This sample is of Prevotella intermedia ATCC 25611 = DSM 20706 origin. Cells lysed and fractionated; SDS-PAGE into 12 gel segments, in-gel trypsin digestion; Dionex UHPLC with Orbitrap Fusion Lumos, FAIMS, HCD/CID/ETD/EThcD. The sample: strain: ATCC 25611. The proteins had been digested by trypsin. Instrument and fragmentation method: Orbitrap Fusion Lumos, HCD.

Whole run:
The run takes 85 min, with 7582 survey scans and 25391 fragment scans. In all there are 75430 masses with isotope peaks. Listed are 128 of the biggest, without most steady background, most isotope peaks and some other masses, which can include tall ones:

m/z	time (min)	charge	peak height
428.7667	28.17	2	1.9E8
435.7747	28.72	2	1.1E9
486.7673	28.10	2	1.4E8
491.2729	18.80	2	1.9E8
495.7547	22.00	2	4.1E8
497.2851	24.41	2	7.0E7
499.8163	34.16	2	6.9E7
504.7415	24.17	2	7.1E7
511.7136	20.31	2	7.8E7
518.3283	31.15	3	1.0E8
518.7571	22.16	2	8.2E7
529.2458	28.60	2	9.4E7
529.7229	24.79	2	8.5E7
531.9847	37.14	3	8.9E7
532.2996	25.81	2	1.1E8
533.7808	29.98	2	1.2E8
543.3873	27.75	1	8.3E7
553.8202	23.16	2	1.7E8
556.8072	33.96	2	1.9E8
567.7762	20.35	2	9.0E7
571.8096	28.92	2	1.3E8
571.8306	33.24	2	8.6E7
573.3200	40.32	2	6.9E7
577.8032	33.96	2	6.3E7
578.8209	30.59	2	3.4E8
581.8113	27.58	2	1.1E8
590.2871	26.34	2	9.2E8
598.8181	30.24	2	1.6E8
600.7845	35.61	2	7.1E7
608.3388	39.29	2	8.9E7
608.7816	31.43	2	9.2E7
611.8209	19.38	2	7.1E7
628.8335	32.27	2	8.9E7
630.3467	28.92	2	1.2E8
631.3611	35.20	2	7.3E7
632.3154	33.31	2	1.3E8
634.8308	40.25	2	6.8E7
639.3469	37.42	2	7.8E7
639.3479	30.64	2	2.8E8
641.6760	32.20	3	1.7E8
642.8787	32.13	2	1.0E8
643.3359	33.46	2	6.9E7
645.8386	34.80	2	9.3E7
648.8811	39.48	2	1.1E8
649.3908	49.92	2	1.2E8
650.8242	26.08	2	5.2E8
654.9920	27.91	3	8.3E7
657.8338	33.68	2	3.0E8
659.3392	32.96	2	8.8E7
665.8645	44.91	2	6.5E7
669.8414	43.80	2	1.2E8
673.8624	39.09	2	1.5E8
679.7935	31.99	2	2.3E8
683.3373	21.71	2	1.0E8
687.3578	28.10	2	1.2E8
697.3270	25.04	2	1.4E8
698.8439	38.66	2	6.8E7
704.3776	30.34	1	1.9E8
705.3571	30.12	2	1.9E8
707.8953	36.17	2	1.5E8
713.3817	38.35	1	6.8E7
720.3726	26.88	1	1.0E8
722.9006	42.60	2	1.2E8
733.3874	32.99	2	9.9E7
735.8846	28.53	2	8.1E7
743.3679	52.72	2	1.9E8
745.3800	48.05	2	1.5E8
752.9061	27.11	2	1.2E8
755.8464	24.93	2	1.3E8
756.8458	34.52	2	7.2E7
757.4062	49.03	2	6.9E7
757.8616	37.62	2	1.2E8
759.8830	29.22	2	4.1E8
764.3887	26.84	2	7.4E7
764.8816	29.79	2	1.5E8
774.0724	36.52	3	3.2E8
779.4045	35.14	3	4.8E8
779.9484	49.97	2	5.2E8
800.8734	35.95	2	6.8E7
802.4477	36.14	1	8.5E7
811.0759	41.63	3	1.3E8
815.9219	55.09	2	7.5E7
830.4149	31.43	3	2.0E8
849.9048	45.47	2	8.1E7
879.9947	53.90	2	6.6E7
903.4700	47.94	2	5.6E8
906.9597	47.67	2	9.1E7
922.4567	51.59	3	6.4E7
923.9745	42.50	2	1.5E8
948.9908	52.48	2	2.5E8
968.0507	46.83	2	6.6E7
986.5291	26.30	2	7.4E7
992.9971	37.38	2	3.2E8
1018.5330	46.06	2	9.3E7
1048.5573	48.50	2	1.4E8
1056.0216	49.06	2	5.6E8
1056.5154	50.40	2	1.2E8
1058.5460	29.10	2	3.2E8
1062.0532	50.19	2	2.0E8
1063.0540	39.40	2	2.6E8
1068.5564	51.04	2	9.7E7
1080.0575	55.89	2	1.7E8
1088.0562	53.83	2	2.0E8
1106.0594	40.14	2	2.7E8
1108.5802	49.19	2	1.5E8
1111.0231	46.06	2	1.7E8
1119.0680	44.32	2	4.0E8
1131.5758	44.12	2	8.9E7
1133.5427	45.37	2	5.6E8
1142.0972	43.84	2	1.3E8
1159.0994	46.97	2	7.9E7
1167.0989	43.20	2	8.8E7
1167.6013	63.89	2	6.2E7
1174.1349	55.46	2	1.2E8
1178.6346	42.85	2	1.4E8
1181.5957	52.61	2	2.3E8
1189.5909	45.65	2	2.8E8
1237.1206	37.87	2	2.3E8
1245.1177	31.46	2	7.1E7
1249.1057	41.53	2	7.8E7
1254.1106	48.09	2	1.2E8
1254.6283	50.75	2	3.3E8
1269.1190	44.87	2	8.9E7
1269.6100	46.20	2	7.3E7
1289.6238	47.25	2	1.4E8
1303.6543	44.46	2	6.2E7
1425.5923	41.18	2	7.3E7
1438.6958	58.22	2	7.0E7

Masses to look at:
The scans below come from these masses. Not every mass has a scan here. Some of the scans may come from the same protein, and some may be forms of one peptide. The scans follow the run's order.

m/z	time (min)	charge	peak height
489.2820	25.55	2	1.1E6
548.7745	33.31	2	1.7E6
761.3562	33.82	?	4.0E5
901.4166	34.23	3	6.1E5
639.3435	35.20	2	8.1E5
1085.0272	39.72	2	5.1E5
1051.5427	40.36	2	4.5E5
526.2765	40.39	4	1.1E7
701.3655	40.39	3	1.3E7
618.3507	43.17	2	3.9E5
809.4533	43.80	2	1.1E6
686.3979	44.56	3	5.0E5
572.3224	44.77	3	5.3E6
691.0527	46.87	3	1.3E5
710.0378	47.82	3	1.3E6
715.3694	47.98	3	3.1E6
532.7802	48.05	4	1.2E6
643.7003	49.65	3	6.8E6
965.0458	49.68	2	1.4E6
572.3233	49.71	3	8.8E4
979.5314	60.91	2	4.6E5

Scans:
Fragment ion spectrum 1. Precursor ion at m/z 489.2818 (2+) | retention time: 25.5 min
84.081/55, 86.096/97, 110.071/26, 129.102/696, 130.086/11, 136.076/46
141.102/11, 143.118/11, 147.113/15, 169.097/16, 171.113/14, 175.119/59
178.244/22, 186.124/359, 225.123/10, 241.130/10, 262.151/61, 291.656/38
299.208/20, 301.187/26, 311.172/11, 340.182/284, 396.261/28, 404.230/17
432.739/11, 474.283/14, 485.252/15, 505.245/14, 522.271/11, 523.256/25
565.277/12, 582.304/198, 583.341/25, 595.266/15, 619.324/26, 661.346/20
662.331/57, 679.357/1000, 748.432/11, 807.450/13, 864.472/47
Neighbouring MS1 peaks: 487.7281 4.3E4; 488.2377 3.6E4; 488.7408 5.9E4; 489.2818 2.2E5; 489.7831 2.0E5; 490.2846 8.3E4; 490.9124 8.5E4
Matched peaks: y1 = 175.119 | y3 = 485.252 | y4 = 582.304 | y4²⁺ = 291.656 | y5 = 679.357 | y5²⁺ = 340.182 | y6 = 807.450 | y6²⁺ = 404.230 | y7 = 864.472 | y7²⁺ = 432.739 | b2 = 171.113 | b3 = 299.208 | b4 = 396.261 | y4-NH3 = 565.277 | y5-NH3 = 662.331 | a2 = 143.118 | internal-GK = 186.124 | internal-PPFY = 505.245 | immonium K-NH3 = 84.081 | immonium L/I = 86.096 | immonium Y = 136.076
Putative peptide: LGKPPFYR
Reliability: very strong
Source protein: Lon protease (lon, A0A2M8TTH5)

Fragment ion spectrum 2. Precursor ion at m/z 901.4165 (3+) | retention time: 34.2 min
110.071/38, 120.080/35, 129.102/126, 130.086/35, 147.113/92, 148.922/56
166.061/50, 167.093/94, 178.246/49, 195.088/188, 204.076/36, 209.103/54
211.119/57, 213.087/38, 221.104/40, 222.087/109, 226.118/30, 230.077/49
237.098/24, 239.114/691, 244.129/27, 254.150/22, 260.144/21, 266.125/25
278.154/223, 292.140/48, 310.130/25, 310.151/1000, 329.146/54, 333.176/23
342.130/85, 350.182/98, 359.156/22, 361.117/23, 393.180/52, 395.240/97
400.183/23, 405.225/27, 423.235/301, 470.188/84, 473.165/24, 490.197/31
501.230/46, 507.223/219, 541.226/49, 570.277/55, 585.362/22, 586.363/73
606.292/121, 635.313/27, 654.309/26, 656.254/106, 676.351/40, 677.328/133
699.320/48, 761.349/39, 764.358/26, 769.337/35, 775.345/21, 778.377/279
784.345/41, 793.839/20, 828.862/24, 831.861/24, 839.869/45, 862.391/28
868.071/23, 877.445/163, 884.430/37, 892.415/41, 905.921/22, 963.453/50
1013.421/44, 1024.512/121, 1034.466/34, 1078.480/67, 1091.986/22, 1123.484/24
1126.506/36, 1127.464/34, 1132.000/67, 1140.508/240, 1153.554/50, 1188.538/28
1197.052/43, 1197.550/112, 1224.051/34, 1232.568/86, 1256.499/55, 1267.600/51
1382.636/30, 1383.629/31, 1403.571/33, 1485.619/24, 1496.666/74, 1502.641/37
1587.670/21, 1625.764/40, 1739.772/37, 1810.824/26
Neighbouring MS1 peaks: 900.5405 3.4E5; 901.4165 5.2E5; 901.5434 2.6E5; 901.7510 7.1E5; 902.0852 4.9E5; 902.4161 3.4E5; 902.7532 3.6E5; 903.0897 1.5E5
Matched peaks: y1 = 147.113 | y2 = 278.154 | y3 = 393.180 | y4 = 507.223 | y5 = 606.292 | y6 = 677.328 | y7 = 778.377 | y8 = 877.445 | y9 = 1024.512 | y10 = 1153.554 | y11 = 1267.600 | y12 = 1382.636 | y13 = 1496.666 | y16 = 1810.824 | y16²⁺ = 905.921 | y18²⁺ = 1034.466 | y19²⁺ = 1091.986 | y20²⁺ = 1140.508 | y21²⁺ = 1197.052 | y22²⁺ = 1232.568 | b2 = 239.114 | b3 = 310.151 | b4 = 423.235 | b6 = 635.313 | b7 = 764.358 | b8 = 892.415 | b9 = 963.453 | b10 = 1078.480 | b14²⁺ = 775.345 | b15²⁺ = 839.869 | y1-H2O = 129.102 | y1-NH3 = 130.086 | y2-H2O = 260.144 | y4-NH3 = 490.197 | y7-NH3 = 761.349 | y20-NH3²⁺ = 1132.000 | y21-NH3²⁺ = 1188.538 | y22-NH3²⁺ = 1224.051 | b2-H2O = 221.104 | b3-H2O = 292.140 | b4-H2O = 405.225 | a2 = 211.119 | a4 = 395.240 | internal-HA = 209.103 | internal-PD = 213.087 | internal-ND = 230.077 | internal-DK = 244.129 | internal-EQA = 329.146 | internal-PDE = 342.130 | internal-NDM = 361.117 | internal-AVND = 400.183 | internal-PDEQ = 470.188 | internal-NDNE = 473.165 | internal-PDEQA = 541.226 | internal-PDEQAD = 656.254 | immonium H = 110.071 | immonium F = 120.080 | y21²⁺ isotope = 1197.550 | y12 isotope = 1383.629
Putative peptide: THALPDEQADKNDNEFVTAVNDMK
Reliability: very strong
Source protein: Lon protease (lon, A0A2M8TTH5)

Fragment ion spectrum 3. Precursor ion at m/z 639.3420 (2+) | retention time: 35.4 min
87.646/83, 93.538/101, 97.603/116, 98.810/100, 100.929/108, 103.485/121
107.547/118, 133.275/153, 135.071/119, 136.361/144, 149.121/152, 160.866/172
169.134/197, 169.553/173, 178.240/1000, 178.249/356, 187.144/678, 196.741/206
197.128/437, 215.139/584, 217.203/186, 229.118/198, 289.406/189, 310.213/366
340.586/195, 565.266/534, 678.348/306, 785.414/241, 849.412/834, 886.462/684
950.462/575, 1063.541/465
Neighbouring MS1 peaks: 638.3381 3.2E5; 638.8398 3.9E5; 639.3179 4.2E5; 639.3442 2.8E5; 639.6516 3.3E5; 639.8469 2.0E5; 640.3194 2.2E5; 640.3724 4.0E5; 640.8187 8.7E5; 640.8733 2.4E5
Matched peaks: y5 = 565.266 | y6 = 678.348 | y8 = 849.412 | y9 = 950.462 | y10 = 1063.541 | b2 = 215.139 | y8-CH4SO = 785.414 | y9-CH4SO = 886.462 | b2-H2O = 197.128 | b3-H2O = 310.213 | a2 = 187.144
Putative peptide: LTLTGNLGDVM[+15.9949]K
Reliability: strong
Source protein: Lon protease (lon, A0A2M8TTH5)

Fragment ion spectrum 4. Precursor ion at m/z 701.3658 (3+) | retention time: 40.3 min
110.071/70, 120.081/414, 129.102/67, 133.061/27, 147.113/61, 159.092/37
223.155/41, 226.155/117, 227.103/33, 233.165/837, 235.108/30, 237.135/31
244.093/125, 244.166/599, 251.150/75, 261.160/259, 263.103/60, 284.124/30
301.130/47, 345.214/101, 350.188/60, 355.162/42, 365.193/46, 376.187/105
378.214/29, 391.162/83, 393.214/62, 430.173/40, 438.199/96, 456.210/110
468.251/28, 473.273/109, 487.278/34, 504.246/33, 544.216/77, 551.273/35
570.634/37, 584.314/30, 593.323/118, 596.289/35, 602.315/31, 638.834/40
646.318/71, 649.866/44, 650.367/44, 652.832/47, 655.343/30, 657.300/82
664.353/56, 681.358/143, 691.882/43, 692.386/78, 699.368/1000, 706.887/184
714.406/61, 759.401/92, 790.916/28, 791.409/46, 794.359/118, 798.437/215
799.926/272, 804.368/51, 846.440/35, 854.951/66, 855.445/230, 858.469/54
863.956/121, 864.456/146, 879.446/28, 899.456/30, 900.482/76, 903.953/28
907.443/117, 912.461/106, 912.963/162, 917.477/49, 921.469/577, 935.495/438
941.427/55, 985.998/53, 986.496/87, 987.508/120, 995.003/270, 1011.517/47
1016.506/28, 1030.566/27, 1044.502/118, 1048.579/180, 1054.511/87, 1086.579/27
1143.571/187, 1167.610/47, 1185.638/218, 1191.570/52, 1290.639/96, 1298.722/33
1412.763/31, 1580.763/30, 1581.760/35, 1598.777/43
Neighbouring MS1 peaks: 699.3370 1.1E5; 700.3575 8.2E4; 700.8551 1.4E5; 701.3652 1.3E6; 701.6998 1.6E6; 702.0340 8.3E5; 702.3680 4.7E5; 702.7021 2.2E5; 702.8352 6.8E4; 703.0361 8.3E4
Matched peaks: y1 = 147.113 | y2 = 244.166 | y3 = 345.214 | y5 = 473.273 | y6 = 602.315 | y7 = 699.368 | y7²⁺ = 350.188 | y8 = 798.437 | y9 = 935.495 | y9²⁺ = 468.251 | y10 = 1048.579 | y11 = 1185.638 | y11²⁺ = 593.323 | y12 = 1298.722 | y12²⁺ = 649.866 | y13 = 1412.763 | y13²⁺ = 706.887 | y14²⁺ = 799.926 | y15²⁺ = 863.956 | y16²⁺ = 921.469 | y17²⁺ = 995.003 | b2 = 261.160 | b3 = 376.187 | b4 = 504.246 | b6 = 804.368 | b8 = 1054.511 | b10²⁺ = 652.832 | b15²⁺ = 879.446 | y1-H2O = 129.102 | y2-H2O = 226.155 | y7-H2O = 681.358 | y9-H2O = 917.477 | y10-H2O = 1030.566 | y14-H2O²⁺ = 790.916 | y14-NH3²⁺ = 791.409 | y15-H2O²⁺ = 854.951 | y15-NH3²⁺ = 855.445 | y16-H2O²⁺ = 912.461 | y16-NH3²⁺ = 912.963 | y17-H2O²⁺ = 985.998 | y17-NH3²⁺ = 986.496 | a2 = 233.165 | internal-IH-CO = 223.155 | internal-PE = 227.103 | internal-FD-CO = 235.108 | internal-HV = 237.135 | internal-DQ = 244.093 | internal-IH = 251.150 | internal-FD = 263.103 | internal-PEG = 284.124 | internal-WN = 301.130 | internal-PEGA = 355.162 | internal-NIH = 365.193 | internal-FDQ = 391.162 | internal-DQW = 430.173 | internal-PEGAT = 456.210 | internal-HIHV = 487.278 | internal-DQWN = 544.216 | internal-WNIH = 551.273 | immonium H = 110.071 | immonium F = 120.081 | immonium W = 159.092 | y12²⁺ isotope = 650.367 | y15²⁺ isotope = 864.456
Putative peptide: IFDQWNIHIHVPEGATPK
Reliability: very strong
Source protein: Lon protease (lon, A0A2M8TTH5)

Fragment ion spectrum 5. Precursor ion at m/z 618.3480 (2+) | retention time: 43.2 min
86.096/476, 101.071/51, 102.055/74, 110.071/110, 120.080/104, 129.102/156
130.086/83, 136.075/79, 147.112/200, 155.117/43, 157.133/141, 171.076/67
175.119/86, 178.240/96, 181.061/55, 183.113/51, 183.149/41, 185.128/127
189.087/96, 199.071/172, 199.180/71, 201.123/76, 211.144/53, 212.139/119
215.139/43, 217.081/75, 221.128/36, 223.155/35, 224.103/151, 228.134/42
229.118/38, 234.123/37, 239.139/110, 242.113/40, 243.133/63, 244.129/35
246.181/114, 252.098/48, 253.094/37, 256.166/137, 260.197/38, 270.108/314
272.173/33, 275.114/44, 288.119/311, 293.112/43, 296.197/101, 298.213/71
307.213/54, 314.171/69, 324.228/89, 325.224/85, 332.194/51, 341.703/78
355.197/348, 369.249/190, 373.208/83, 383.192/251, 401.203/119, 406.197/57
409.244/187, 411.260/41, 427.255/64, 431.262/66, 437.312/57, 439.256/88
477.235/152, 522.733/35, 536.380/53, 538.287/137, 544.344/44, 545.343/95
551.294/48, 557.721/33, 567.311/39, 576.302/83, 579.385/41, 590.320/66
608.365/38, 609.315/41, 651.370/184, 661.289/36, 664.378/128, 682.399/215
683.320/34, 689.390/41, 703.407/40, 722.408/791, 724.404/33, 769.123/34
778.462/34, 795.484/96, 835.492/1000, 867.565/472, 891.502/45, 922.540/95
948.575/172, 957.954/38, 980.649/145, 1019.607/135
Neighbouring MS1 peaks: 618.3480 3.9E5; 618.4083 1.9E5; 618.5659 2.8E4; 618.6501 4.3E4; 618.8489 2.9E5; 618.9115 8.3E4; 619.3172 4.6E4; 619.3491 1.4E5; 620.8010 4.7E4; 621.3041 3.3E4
Matched peaks: y1 = 147.112 | y2 = 246.181 | y3 = 409.244 | y4 = 538.287 | y5 = 651.370 | y6 = 722.408 | y7 = 835.492 | y8 = 948.575 | y9 = 1019.607 | b2 = 217.081 | b3 = 288.119 | b4 = 401.203 | y1-H2O = 129.102 | y1-NH3 = 130.086 | b2-H2O = 199.071 | b3-H2O = 270.108 | b4-H2O = 383.192 | b6-H2O = 567.311 | a1 = 102.055 | a2 = 189.087 | a4 = 373.208 | internal-AI-CO = 157.133 | internal-AI = 185.128 | internal-LE-CO = 215.139 | internal-LE = 243.133 | internal-EY = 293.112 | internal-AII = 298.213 | internal-ALE = 314.171 | internal-AIIA = 369.249 | internal-LEY = 406.197 | internal-IALE = 427.255 | internal-ALEY = 477.235 | immonium L/I = 86.096 | immonium Y = 136.075
Putative peptide: ESAIIALEYVK
Reliability: very strong
Source protein: Lon protease (lon, A0A2M8TTH5)

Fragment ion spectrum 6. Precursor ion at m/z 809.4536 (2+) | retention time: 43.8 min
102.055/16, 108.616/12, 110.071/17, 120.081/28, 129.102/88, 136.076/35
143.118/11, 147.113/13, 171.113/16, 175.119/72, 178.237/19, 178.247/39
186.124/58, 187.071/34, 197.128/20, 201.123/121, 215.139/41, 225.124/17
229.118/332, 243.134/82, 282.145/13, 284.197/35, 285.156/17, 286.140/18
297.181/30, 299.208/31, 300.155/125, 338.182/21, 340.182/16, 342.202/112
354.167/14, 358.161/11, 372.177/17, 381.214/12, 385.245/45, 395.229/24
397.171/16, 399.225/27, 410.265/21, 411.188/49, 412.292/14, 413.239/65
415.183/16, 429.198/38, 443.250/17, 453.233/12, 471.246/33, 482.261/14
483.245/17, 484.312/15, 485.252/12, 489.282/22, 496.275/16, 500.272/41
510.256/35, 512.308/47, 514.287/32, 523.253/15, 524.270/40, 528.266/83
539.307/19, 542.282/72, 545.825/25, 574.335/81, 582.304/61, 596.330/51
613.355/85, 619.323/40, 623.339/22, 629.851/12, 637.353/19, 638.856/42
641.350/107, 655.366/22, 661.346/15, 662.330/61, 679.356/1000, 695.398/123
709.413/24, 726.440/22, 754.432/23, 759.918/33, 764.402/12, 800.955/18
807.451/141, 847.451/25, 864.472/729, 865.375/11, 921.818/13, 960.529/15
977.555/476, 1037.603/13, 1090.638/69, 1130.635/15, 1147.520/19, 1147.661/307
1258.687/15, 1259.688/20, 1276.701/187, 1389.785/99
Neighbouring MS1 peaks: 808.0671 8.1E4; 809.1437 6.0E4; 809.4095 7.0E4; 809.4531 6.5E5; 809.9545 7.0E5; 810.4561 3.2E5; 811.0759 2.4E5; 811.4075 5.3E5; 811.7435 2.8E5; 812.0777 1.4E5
Compared with scan 1, the neutral mass is about 640.34 Da heavier. Recurring here: that scan's y1, y3, y4, y5, y6 and y7.
Matched peaks: y1 = 175.119 | y2 = 338.182 | y3 = 485.252 | y4 = 582.304 | y5 = 679.356 | y6 = 807.451 | y7 = 864.472 | y8 = 977.555 | y8²⁺ = 489.282 | y9 = 1090.638 | y9²⁺ = 545.825 | y10 = 1147.661 | y10²⁺ = 574.335 | y11 = 1276.701 | y11²⁺ = 638.856 | y12 = 1389.785 | y12²⁺ = 695.398 | y13²⁺ = 759.918 | b2 = 229.118 | b3 = 342.202 | b4 = 471.246 | b5 = 528.266 | b6 = 641.350 | b7 = 754.432 | y5-NH3 = 662.330 | y7-NH3 = 847.451 | y8-NH3 = 960.529 | y10-NH3 = 1130.635 | y11-H2O = 1258.687 | y11-NH3 = 1259.688 | y11-H2O²⁺ = 629.851 | b4-H2O = 453.233 | b5-H2O = 510.256 | b6-H2O = 623.339 | a2 = 201.123 | a4 = 443.250 | a5 = 500.272 | a6 = 613.355 | a7 = 726.440 | internal-GL-CO = 143.118 | internal-GL = 171.113 | internal-GK = 186.124 | internal-EG = 187.071 | internal-EL-CO = 215.139 | internal-EL-H2O = 225.124 | internal-EL = 243.134 | internal-LEG-H2O = 282.145 | internal-GLL = 284.197 | internal-LGK = 299.208 | internal-LEG = 300.155 | internal-ELE-H2O = 354.167 | internal-ELE = 372.177 | internal-LLGK = 412.292 | internal-LEGL = 413.239 | internal-ELEG = 429.198 | immonium E = 102.055 | immonium F = 120.081 | immonium Y = 136.076
Putative peptide: VELEGLLGKPPFYR
Reliability: very strong
Source protein: Lon protease (lon, A0A2M8TTH5)

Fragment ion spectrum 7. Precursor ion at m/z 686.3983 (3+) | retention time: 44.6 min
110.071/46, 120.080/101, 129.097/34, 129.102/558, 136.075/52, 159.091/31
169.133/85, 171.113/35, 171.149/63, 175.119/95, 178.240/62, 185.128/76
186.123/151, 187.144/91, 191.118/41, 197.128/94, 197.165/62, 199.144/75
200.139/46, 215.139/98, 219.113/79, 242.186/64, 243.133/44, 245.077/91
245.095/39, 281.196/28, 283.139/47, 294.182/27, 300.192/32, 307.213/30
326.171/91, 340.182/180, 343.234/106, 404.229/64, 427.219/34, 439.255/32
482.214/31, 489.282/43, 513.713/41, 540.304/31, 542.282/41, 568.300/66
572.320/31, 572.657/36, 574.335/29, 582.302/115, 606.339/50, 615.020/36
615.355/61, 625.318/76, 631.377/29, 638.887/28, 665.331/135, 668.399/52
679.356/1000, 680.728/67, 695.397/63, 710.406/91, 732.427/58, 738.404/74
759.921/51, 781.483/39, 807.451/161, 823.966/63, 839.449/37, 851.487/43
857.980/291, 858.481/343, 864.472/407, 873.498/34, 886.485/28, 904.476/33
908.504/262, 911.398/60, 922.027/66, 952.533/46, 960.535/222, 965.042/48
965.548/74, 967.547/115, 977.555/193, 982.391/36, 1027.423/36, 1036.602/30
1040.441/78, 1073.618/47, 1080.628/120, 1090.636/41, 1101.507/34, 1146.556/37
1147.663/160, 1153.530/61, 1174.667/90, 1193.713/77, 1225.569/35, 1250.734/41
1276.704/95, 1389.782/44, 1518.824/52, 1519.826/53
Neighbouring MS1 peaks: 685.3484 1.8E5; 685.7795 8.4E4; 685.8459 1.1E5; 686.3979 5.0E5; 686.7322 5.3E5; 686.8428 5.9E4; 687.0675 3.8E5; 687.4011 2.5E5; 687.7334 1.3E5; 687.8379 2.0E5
Against scan 6, the neutral mass is about 439.28 Da heavier. The peaks in common include scan 6's y8²⁺, y9, y10, y10²⁺, y11, y12, y12²⁺ and y13²⁺. Moved by the same mass: scan 6's b2 to 668.399 (b6 here), b3 to 781.483 (b7 here), b5 to 967.547 (b9 here), b6 to 1080.628 (b10 here), b7 to 1193.713 (b11 here).
Matched peaks: y1 = 175.119 | y4 = 582.302 | y5 = 679.356 | y5²⁺ = 340.182 | y6 = 807.451 | y6²⁺ = 404.229 | y7 = 864.472 | y8 = 977.555 | y8²⁺ = 489.282 | y9 = 1090.636 | y10 = 1147.663 | y10²⁺ = 574.335 | y11 = 1276.704 | y12 = 1389.782 | y12²⁺ = 695.397 | y13 = 1518.824 | y13²⁺ = 759.921 | y15²⁺ = 857.980 | y15³⁺ = 572.320 | y16²⁺ = 908.504 | y17²⁺ = 965.042 | b2 = 242.186 | b3 = 343.234 | b6 = 668.399 | b7 = 781.483 | b9 = 967.547 | b10 = 1080.628 | b11 = 1193.713 | b12 = 1250.734 | y4-NH3²⁺ = 283.139 | y8-NH3 = 960.535 | y9-NH3 = 1073.618 | prec-NH3³⁺ = 680.728 | internal-PV-CO = 169.133 | internal-GL = 171.113 | internal-GK = 186.123 | internal-IT-CO = 187.144 | internal-PV = 197.128 | internal-IT = 215.139 | internal-EL = 243.133 | internal-PVE = 326.171 | internal-TPVE = 427.219 | internal-PVEL = 439.255 | internal-PVELE = 568.300 | internal-PVELEG = 625.318 | immonium F = 120.080 | immonium Y = 136.075 | y15³⁺ isotope = 572.657 | y15²⁺ isotope = 858.481 | y17²⁺ isotope = 965.548 | y13 isotope = 1519.826
Putative peptide: KITPVELEGLLGKPPFYR
Reliability: very strong
Source protein: Lon protease (lon, A0A2M8TTH5)

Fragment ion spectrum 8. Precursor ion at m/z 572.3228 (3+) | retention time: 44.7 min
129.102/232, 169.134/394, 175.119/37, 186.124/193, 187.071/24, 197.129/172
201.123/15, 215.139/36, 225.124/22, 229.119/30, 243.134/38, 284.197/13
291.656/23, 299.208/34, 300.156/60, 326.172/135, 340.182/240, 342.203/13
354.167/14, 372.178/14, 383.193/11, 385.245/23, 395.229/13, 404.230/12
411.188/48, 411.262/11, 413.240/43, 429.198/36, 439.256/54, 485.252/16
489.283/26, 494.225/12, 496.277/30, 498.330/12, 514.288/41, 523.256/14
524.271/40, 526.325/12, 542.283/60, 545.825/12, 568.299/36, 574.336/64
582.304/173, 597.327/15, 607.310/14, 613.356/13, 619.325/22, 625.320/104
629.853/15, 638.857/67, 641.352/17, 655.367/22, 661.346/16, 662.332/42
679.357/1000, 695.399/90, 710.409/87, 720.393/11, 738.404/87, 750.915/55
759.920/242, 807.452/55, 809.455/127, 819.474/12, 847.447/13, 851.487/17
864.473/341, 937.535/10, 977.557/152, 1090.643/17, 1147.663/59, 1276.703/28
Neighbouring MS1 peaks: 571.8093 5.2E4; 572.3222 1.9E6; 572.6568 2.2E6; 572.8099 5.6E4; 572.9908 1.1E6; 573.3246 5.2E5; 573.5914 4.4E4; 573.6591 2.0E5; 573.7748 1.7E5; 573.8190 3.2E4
Compared with scan 6, this peptide measures about 97.05 Da heavier. The peaks in common include that scan's y9, y9²⁺, y10, y10²⁺, y11, y11²⁺, y12²⁺ and y13²⁺. Moved by the same mass: that scan's b2 to 326.172 (b3 here), b3 to 439.256 (b4 here), b4 to 568.299 (b5 here), b5 to 625.320 (b6 here), b6 to 738.404 (b7 here).
Matched peaks: y1 = 175.119 | y3 = 485.252 | y4 = 582.304 | y4²⁺ = 291.656 | y5 = 679.357 | y5²⁺ = 340.182 | y6 = 807.452 | y6²⁺ = 404.230 | y7 = 864.473 | y8 = 977.557 | y8²⁺ = 489.283 | y9 = 1090.643 | y9²⁺ = 545.825 | y10 = 1147.663 | y10²⁺ = 574.336 | y11 = 1276.703 | y11²⁺ = 638.857 | y12²⁺ = 695.399 | y13²⁺ = 759.920 | y14²⁺ = 809.455 | b2 = 197.129 | b3 = 326.172 | b4 = 439.256 | b5 = 568.299 | b6 = 625.320 | b7 = 738.404 | b8 = 851.487 | y5-NH3 = 662.332 | y7-NH3 = 847.447 | y11-H2O²⁺ = 629.853 | y13-H2O²⁺ = 750.915 | b6-H2O = 607.310 | b7-H2O = 720.393 | a2 = 169.134 | a4 = 411.262 | a6 = 597.327 | a7 = 710.409 | internal-GK = 186.124 | internal-EG = 187.071 | internal-VE-CO = 201.123 | internal-EL-CO = 215.139 | internal-EL-H2O = 225.124 | internal-VE = 229.119 | internal-EL = 243.134 | internal-GLL = 284.197 | internal-LGK = 299.208 | internal-LEG = 300.156 | internal-VEL = 342.203 | internal-ELE-H2O = 354.167 | internal-ELE = 372.178 | internal-LEGL = 413.240 | internal-ELEG = 429.198
Putative peptide: PVELEGLLGKPPFYR
Reliability: very strong
Source protein: Lon protease (lon, A0A2M8TTH5)

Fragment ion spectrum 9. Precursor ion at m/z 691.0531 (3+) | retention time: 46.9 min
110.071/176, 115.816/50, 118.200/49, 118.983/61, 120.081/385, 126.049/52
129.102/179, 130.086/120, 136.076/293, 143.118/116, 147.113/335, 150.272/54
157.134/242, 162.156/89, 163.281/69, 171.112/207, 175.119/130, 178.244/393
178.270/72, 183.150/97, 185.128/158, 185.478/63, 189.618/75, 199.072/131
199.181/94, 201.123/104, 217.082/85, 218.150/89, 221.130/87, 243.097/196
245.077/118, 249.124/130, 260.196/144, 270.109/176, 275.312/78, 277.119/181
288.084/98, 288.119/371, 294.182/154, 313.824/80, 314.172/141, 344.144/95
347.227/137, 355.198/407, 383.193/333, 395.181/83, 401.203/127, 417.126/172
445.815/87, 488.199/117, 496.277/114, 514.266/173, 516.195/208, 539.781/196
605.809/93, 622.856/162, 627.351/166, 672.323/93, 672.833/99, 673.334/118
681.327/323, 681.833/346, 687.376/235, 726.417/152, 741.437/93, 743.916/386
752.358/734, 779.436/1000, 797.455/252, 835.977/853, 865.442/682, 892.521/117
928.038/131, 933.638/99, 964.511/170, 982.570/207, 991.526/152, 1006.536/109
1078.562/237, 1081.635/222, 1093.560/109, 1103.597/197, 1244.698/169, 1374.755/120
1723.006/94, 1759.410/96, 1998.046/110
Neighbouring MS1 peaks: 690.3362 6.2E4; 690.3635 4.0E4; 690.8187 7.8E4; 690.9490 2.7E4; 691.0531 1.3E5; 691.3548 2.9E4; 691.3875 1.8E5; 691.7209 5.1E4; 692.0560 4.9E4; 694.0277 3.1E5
Relative to scan 5, the neutral mass is about 835.46 Da heavier. Recurring here: that scan's b2, b3, b4 and y1. Moved by the same mass: that scan's y2 to 1081.635 (y9 here), y3 to 1244.698 (y10 here).
Matched peaks: y1 = 147.113 | y2 = 260.196 | y3 = 347.227 | y6 = 726.417 | y7 = 797.455 | y8 = 982.570 | y9 = 1081.635 | y10 = 1244.698 | y10²⁺ = 622.856 | y11²⁺ = 687.376 | y12²⁺ = 743.916 | y13²⁺ = 779.436 | y14²⁺ = 835.977 | y15²⁺ = 892.521 | y16²⁺ = 928.038 | b2 = 217.082 | b3 = 288.119 | b4 = 401.203 | y1-H2O = 129.102 | y1-NH3 = 130.086 | y6-NH3²⁺ = 355.198 | b2-H2O = 199.072 | b3-H2O = 270.109 | b4-H2O = 383.193 | b5-H2O = 496.277 | internal-AI-CO = 157.134 | internal-AI = 185.128 | internal-SL = 201.123 | internal-ALE = 314.172 | immonium H = 110.071 | immonium Y = 136.076
Putative peptide: ESAIIALEYVK[+57.0215]AHIESLK
Reliability: strong
Source protein: Lon protease (lon, A0A2M8TTH5)

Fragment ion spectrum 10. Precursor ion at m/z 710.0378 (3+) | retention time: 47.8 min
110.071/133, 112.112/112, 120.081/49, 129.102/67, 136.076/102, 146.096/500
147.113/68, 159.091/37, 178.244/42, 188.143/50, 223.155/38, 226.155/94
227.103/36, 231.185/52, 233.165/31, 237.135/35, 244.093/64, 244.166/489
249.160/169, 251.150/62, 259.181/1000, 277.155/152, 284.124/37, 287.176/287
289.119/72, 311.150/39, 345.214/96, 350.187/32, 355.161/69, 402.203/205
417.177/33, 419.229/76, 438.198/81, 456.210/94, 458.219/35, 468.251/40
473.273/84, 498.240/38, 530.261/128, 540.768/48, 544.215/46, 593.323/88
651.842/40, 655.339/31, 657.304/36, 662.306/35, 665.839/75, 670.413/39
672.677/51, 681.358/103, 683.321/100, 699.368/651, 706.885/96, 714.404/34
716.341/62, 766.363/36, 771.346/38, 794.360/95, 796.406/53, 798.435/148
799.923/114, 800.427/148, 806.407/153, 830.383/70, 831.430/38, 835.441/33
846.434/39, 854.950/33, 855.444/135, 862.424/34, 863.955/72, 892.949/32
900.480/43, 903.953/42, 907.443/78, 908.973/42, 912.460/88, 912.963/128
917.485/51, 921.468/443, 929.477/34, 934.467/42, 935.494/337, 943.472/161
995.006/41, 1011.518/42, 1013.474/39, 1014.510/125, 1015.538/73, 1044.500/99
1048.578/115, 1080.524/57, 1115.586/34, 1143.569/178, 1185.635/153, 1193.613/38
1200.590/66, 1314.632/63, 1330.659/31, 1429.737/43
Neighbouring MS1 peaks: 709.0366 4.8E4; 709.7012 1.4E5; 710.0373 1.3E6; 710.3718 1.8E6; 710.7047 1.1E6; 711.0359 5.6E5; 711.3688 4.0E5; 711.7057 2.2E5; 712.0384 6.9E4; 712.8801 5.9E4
Relative to scan 4, the neutral mass is about 26.02 Da heavier. The peaks in common include that scan's y10, y11, y11²⁺, y13²⁺, y14²⁺, y15²⁺, y16²⁺ and y17²⁺. Shifted by that mass: scan 4's b2 to 287.176, b3 to 402.203, b4 to 530.261, b6 to 830.383, b8 to 1080.524.
Matched peaks: y1 = 147.113 | y2 = 244.166 | y3 = 345.214 | y5 = 473.273 | y7 = 699.368 | y7²⁺ = 350.187 | y8 = 798.435 | y9 = 935.494 | y9²⁺ = 468.251 | y10 = 1048.578 | y11 = 1185.635 | y11²⁺ = 593.323 | y13²⁺ = 706.885 | y14²⁺ = 799.923 | y15²⁺ = 863.955 | y16²⁺ = 921.468 | y17²⁺ = 995.006 | b2 = 287.176 | b3 = 402.203 | b4 = 530.261 | b5 = 716.341 | b6 = 830.383 | b7 = 943.472 | b8 = 1080.524 | b8²⁺ = 540.768 | b9 = 1193.613 | b10 = 1330.659 | b10²⁺ = 665.839 | b11 = 1429.737 | y1-H2O = 129.102 | y2-H2O = 226.155 | y7-H2O = 681.358 | y9-H2O = 917.485 | y15-H2O²⁺ = 854.950 | y15-NH3²⁺ = 855.444 | y16-H2O²⁺ = 912.460 | y16-NH3²⁺ = 912.963 | b16-NH3²⁺ = 934.467 | a1 = 112.112 | a2 = 259.181 | internal-IH-CO = 223.155 | internal-PE = 227.103 | internal-HV = 237.135 | internal-DQ = 244.093 | internal-IH = 251.150 | internal-PEG = 284.124 | internal-PEGA = 355.161 | internal-PEGAT = 456.210 | internal-DQWN = 544.215 | immonium H = 110.071 | immonium F = 120.081 | immonium W = 159.091 | y14²⁺ isotope = 800.427
Putative peptide: [+26.0157]-IFDQWNIHIHVPEGATPK
Reliability: strong
Source protein: Lon protease (lon, A0A2M8TTH5)

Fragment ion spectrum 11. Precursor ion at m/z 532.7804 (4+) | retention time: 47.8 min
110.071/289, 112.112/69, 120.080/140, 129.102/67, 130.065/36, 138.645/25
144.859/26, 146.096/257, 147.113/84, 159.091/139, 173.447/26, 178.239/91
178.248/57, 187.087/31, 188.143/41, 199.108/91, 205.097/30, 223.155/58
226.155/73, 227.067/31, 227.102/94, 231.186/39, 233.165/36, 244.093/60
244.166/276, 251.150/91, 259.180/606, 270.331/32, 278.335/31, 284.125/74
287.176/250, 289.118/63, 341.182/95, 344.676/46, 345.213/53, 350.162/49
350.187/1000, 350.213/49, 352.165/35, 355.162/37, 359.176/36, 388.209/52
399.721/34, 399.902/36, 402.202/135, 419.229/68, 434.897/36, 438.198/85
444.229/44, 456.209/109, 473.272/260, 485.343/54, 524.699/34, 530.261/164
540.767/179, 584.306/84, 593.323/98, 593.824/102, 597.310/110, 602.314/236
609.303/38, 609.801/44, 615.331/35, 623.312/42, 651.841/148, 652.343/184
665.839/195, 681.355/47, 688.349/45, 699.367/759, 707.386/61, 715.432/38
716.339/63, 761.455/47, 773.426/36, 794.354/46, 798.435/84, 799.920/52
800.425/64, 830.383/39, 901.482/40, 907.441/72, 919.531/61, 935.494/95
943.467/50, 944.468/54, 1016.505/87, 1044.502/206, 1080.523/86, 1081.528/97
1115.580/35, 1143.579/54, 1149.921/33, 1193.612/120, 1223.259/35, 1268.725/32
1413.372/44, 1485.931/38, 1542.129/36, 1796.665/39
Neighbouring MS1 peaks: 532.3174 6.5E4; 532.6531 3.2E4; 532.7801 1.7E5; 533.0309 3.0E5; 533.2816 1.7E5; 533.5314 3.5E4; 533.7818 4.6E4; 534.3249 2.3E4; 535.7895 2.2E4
Same neutral mass as scan 10, in a different charge state and at about the same time. Recurring here: that scan's y3, y5, y7, y7²⁺, y8, y9, y11²⁺ and y14²⁺.
Matched peaks: y1 = 147.113 | y2 = 244.166 | y3 = 345.213 | y5 = 473.272 | y6 = 602.314 | y7 = 699.367 | y7²⁺ = 350.187 | y8 = 798.435 | y8²⁺ = 399.721 | y9 = 935.494 | y11²⁺ = 593.323 | y14²⁺ = 799.920 | b2 = 287.176 | b3 = 402.202 | b4 = 530.261 | b5 = 716.339 | b6 = 830.383 | b7 = 943.467 | b8 = 1080.523 | b8²⁺ = 540.767 | b9 = 1193.612 | b9²⁺ = 597.310 | b10²⁺ = 665.839 | b10³⁺ = 444.229 | y1-H2O = 129.102 | y2-H2O = 226.155 | y6-H2O = 584.306 | y7-H2O = 681.355 | y7-H2O²⁺ = 341.182 | a1 = 112.112 | a2 = 259.180 | a5 = 688.349 | internal-TP = 199.108 | internal-IH-CO = 223.155 | internal-PE = 227.102 | internal-DQ = 244.093 | internal-IH = 251.150 | internal-PEG = 284.125 | internal-PEGA = 355.162 | internal-HIH = 388.209 | internal-PEGAT = 456.209 | immonium H = 110.071 | immonium F = 120.080 | immonium W = 159.091 | y11²⁺ isotope = 593.824 | y14²⁺ isotope = 800.425 | b7 isotope = 944.468 | b8 isotope = 1081.528
Putative peptide: [+26.0157]-IFDQWNIHIHVPEGATPK
Reliability: strong
Source protein: Lon protease (lon, A0A2M8TTH5)

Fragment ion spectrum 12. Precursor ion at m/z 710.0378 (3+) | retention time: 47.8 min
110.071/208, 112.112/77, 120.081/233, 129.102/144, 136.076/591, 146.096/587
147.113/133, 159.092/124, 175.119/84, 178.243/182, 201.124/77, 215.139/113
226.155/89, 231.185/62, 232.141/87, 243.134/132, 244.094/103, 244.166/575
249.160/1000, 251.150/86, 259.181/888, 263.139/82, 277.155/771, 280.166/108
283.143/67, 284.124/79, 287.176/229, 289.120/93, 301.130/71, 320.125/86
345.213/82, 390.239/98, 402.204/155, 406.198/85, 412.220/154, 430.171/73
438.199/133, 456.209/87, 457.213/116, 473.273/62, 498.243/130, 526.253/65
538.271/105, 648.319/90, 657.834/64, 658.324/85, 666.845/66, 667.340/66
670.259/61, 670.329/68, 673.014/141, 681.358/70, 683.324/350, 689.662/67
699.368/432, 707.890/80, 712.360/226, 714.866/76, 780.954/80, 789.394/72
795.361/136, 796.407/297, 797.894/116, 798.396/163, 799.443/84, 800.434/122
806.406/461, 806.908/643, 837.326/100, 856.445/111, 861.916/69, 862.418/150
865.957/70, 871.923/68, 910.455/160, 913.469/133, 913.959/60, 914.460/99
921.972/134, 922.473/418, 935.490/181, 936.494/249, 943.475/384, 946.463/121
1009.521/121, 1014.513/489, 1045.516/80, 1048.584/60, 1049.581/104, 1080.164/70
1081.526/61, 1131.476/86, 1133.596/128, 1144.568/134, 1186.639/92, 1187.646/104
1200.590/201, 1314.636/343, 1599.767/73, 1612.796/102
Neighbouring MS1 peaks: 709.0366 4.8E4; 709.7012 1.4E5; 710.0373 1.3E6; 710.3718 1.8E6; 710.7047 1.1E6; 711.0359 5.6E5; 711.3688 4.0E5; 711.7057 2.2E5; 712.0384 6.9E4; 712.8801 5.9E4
Same precursor as scan 10 and at about the same time. Shared peaks include scan 10's b7, y1, y2, y3, y5, y7, y9 and y10.
Matched peaks: y1 = 147.113 | y2 = 244.166 | y3 = 345.213 | y5 = 473.273 | y7 = 699.368 | y9 = 935.490 | y10 = 1048.584 | b2 = 287.176 | b3 = 402.204 | b7 = 943.475 | y1-H2O = 129.102 | y2-H2O = 226.155 | y7-H2O = 681.358 | a1 = 112.112 | a2 = 259.181 | internal-PEG = 284.124 | internal-DQW = 430.171 | internal-PEGAT = 456.209 | immonium H = 110.071 | immonium F = 120.081 | immonium W = 159.092
Putative peptide: [+26.0157]-IFDQWNIHIHVPEGATPK
Reliability: strong
Source protein: Lon protease (lon, A0A2M8TTH5)

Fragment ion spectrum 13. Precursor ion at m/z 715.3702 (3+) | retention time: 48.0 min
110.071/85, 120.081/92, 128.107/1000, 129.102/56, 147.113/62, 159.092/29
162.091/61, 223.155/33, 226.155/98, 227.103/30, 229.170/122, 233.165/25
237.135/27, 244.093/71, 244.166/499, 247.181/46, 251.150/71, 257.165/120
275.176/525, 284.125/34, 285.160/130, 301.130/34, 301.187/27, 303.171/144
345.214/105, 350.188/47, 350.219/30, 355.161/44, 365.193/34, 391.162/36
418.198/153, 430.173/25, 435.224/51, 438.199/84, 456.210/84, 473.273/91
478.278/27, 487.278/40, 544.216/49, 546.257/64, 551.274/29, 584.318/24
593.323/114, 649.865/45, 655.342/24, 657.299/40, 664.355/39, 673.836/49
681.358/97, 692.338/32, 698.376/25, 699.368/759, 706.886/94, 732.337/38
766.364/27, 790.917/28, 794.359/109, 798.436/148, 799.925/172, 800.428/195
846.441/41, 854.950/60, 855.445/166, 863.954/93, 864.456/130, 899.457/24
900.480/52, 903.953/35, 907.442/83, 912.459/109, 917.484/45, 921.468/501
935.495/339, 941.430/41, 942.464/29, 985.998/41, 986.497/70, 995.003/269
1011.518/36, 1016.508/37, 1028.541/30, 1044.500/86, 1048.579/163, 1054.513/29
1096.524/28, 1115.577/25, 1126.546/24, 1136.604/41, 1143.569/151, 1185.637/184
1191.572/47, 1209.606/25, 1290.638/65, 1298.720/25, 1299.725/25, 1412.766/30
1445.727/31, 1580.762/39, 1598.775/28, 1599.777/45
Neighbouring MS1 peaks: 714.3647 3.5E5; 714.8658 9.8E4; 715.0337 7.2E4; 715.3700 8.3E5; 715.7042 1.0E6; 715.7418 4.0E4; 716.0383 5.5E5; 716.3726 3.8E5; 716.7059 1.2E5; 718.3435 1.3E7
Against scan 4, the neutral mass is about 42.01 Da heavier. The peaks in common include scan 4's y12, y12²⁺, y13, y13²⁺, y14²⁺, y15²⁺, y16²⁺ and y17²⁺. Moved by the same mass, divided by the ion's charge: that scan's b2 to 303.171, b3 to 418.198, b4 to 546.257, b8 to 1096.524, b10²⁺ to 673.836.
Matched peaks: y1 = 147.113 | y2 = 244.166 | y3 = 345.214 | y5 = 473.273 | y7 = 699.368 | y7²⁺ = 350.188 | y8 = 798.436 | y9 = 935.495 | y10 = 1048.579 | y11 = 1185.637 | y11²⁺ = 593.323 | y12 = 1298.720 | y12²⁺ = 649.865 | y13 = 1412.766 | y13²⁺ = 706.886 | y14²⁺ = 799.925 | y15²⁺ = 863.954 | y16²⁺ = 921.468 | y17²⁺ = 995.003 | b2 = 303.171 | b3 = 418.198 | b4 = 546.257 | b5 = 732.337 | b8 = 1096.524 | b9 = 1209.606 | b10²⁺ = 673.836 | b11 = 1445.727 | y1-H2O = 129.102 | y2-H2O = 226.155 | y7-H2O = 681.358 | y9-H2O = 917.484 | y11-H2O²⁺ = 584.318 | y13-NH3²⁺ = 698.376 | y14-H2O²⁺ = 790.917 | y15-H2O²⁺ = 854.950 | y15-NH3²⁺ = 855.445 | y16-H2O²⁺ = 912.459 | y17-H2O²⁺ = 985.998 | y17-NH3²⁺ = 986.497 | b2-H2O = 285.160 | b16-NH3²⁺ = 942.464 | a1 = 128.107 | a2 = 275.176 | internal-IH-CO = 223.155 | internal-PE = 227.103 | internal-HV = 237.135 | internal-DQ = 244.093 | internal-IH = 251.150 | internal-PEG = 284.125 | internal-WN = 301.130 | internal-IHV = 350.219 | internal-PEGA = 355.161 | internal-NIH = 365.193 | internal-FDQ = 391.162 | internal-DQW = 430.173 | internal-PEGAT = 456.210 | internal-NIHI = 478.278 | internal-HIHV = 487.278 | internal-DQWN = 544.216 | internal-WNIH = 551.274 | immonium H = 110.071 | immonium F = 120.081 | immonium W = 159.092 | y14²⁺ isotope = 800.428 | y15²⁺ isotope = 864.456 | y12 isotope = 1299.725
Putative peptide: [+42.0106]-IFDQWNIHIHVPEGATPK
Reliability: moderate
Source protein: Lon protease (lon, A0A2M8TTH5), if the peptide is right

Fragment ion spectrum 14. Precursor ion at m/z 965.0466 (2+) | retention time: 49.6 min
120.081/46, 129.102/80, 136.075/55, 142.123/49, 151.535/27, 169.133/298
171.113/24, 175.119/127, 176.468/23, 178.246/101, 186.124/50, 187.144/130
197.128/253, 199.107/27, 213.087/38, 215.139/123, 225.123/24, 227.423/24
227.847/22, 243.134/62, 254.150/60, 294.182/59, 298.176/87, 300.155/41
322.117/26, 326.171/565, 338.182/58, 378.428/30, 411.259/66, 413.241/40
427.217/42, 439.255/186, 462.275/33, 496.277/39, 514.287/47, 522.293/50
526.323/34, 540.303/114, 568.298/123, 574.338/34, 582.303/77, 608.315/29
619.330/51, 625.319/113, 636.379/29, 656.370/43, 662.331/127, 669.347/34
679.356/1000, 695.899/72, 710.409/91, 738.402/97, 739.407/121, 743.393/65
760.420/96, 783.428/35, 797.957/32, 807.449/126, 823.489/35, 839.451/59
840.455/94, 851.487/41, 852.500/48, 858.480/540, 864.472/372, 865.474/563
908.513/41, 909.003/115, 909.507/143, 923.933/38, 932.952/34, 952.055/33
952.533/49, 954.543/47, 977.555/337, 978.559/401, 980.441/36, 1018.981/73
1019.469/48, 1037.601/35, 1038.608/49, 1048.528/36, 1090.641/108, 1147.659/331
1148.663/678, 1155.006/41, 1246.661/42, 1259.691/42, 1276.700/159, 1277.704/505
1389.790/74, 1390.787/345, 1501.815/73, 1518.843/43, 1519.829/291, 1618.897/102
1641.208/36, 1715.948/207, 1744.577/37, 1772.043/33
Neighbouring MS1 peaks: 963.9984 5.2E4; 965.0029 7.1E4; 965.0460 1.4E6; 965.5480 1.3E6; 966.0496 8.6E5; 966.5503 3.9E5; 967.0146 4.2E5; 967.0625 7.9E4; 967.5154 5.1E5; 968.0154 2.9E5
Relative to scan 7, this peptide measures about 128.09 Da lighter. The peaks in common include that scan's y7, y8, y9, y10, y10²⁺, y11, y12 and y13. Shifted by that mass: scan 7's b3 to 215.139 (b2 here), b6 to 540.303 (b5 here), b9 to 839.451 (b8 here), b10 to 952.533 (b9 here).
Matched peaks: y1 = 175.119 | y2 = 338.182 | y4 = 582.303 | y5 = 679.356 | y6 = 807.449 | y7 = 864.472 | y8 = 977.555 | y9 = 1090.641 | y10 = 1147.659 | y10²⁺ = 574.338 | y11 = 1276.700 | y12 = 1389.790 | y13 = 1518.843 | b2 = 215.139 | b4 = 411.259 | b5 = 540.303 | b8 = 839.451 | b9 = 952.533 | y5-NH3 = 662.331 | y13-NH3 = 1501.815 | b2-H2O = 197.128 | b3-H2O = 294.182 | b5-H2O = 522.293 | a2 = 187.144 | internal-TPV = 298.176 | internal-LEG = 300.155 | internal-PVE = 326.171 | internal-LEGL = 413.241 | internal-TPVE = 427.217 | internal-PVEL = 439.255 | internal-PVELE = 568.298 | internal-PVELEG = 625.319 | immonium F = 120.081 | immonium Y = 136.075 | y8 isotope = 978.559
Putative peptide: ITPVELEGLLGKPPFYR
Reliability: very strong
Source protein: Lon protease (lon, A0A2M8TTH5)

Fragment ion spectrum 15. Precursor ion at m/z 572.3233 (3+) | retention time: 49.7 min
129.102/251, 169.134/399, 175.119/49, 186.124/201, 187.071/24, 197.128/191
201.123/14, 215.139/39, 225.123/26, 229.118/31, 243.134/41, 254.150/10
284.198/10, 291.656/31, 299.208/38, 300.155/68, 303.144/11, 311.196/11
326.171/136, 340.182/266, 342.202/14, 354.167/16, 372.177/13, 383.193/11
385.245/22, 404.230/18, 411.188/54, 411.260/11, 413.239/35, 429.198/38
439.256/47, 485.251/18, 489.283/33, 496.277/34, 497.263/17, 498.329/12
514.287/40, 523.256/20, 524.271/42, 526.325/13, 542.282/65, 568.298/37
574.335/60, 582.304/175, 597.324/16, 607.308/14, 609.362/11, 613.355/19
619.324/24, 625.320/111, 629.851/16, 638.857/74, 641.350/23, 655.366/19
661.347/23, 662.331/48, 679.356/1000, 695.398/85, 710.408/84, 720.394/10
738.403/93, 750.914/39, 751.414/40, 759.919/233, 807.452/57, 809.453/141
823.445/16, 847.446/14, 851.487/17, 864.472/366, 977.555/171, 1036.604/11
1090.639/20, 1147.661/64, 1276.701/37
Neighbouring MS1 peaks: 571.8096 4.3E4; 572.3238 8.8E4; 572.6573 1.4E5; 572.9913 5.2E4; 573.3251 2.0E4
The same precursor as scan 8, but 5 min later. Shared peaks include scan 8's y9, y10, y10²⁺, y11, y11²⁺, y12²⁺, y13²⁺ and y14²⁺.
Matched peaks: y1 = 175.119 | y3 = 485.251 | y4 = 582.304 | y4²⁺ = 291.656 | y5 = 679.356 | y5²⁺ = 340.182 | y6 = 807.452 | y6²⁺ = 404.230 | y7 = 864.472 | y8 = 977.555 | y8²⁺ = 489.283 | y9 = 1090.639 | y10 = 1147.661 | y10²⁺ = 574.335 | y11 = 1276.701 | y11²⁺ = 638.857 | y12²⁺ = 695.398 | y13²⁺ = 759.919 | y14²⁺ = 809.453 | b2 = 197.128 | b3 = 326.171 | b4 = 439.256 | b5 = 568.298 | b6 = 625.320 | b7 = 738.403 | b8 = 851.487 | b10 = 1036.604 | y5-NH3 = 662.331 | y7-NH3 = 847.446 | y11-H2O²⁺ = 629.851 | y13-H2O²⁺ = 750.914 | y13-NH3²⁺ = 751.414 | b6-H2O = 607.308 | b7-H2O = 720.394 | a2 = 169.134 | a4 = 411.260 | a6 = 597.324 | a7 = 710.408 | internal-GK = 186.124 | internal-EG = 187.071 | internal-VE-CO = 201.123 | internal-EL-CO = 215.139 | internal-EL-H2O = 225.123 | internal-VE = 229.118 | internal-EL = 243.134 | internal-GLL = 284.198 | internal-LGK = 299.208 | internal-LEG = 300.155 | internal-VEL = 342.202 | internal-ELE-H2O = 354.167 | internal-ELE = 372.177 | internal-LEGL = 413.239 | internal-ELEG = 429.198
Putative peptide: PVELEGLLGKPPFYR
Reliability: very strong
Source protein: Lon protease (lon, A0A2M8TTH5)

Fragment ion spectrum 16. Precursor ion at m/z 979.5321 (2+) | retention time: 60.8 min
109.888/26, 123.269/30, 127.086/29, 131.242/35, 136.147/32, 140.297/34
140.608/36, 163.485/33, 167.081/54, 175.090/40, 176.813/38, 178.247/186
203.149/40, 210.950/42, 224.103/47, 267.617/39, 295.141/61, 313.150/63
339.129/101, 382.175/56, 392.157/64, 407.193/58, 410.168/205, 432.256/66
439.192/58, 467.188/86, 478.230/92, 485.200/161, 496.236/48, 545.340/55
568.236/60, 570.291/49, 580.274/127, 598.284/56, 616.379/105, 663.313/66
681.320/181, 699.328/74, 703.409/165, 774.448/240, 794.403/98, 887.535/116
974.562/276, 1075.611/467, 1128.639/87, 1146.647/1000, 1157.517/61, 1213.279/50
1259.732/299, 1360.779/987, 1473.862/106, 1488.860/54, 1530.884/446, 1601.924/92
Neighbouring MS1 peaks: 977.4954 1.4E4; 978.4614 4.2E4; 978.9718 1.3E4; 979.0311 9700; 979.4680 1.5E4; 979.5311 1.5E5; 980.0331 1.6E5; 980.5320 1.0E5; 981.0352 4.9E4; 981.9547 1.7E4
Matched peaks: y11 = 1146.647 | y12 = 1259.732 | y13 = 1360.779 | y14 = 1473.862 | y15 = 1530.884 | y16 = 1601.924 | b6 = 485.200 | b7 = 598.284 | b8 = 699.328 | y11-H2O = 1128.639 | b4-H2O = 339.129 | b5-H2O = 410.168 | b6-H2O = 467.188 | b7-H2O = 580.274 | b8-H2O = 681.320 | b9-H2O = 794.403 | a7 = 570.291 | internal-GPSA = 313.150
Putative peptide: DGPSAGITIVTSIASALTQR
Reliability: strong
Source protein: a variant or close relative of Lon protease (lon, A0A2M8TTH5)

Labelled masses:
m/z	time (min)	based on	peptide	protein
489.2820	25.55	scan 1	LGKPPFYR	lon
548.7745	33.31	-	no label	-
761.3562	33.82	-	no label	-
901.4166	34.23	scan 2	THALPDEQADKNDNEFVTAVNDMK	lon
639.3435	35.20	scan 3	LTLTGNLGDVM[+15.9949]K	lon
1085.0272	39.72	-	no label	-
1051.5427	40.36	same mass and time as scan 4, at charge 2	IFDQWNIHIHVPEGATPK	lon
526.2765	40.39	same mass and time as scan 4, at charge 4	IFDQWNIHIHVPEGATPK	lon
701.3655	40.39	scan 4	IFDQWNIHIHVPEGATPK	lon
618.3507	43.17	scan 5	ESAIIALEYVK	lon
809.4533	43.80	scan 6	VELEGLLGKPPFYR	lon
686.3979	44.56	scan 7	KITPVELEGLLGKPPFYR	lon
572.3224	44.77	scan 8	PVELEGLLGKPPFYR	lon
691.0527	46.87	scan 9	ESAIIALEYVK[+57.0215]AHIESLK	lon
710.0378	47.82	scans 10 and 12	[+26.0157]-IFDQWNIHIHVPEGATPK	lon
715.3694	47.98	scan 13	[+42.0106]-IFDQWNIHIHVPEGATPK (uncertain)	lon, if the peptide is right
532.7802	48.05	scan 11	[+26.0157]-IFDQWNIHIHVPEGATPK	lon
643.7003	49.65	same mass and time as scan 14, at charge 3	ITPVELEGLLGKPPFYR	lon
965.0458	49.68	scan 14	ITPVELEGLLGKPPFYR	lon
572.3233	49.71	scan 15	PVELEGLLGKPPFYR	lon
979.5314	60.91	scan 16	DGPSAGITIVTSIASALTQR	a variant or close relative of lon

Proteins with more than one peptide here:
- Scans 1, 2, 3, 4, 5, 6, 7, 8, 9, 10, 11, 12, 14, 15 and 16: 11 peptides of Lon protease (lon, A0A2M8TTH5) or of its close relatives. Scan 13 may belong here too.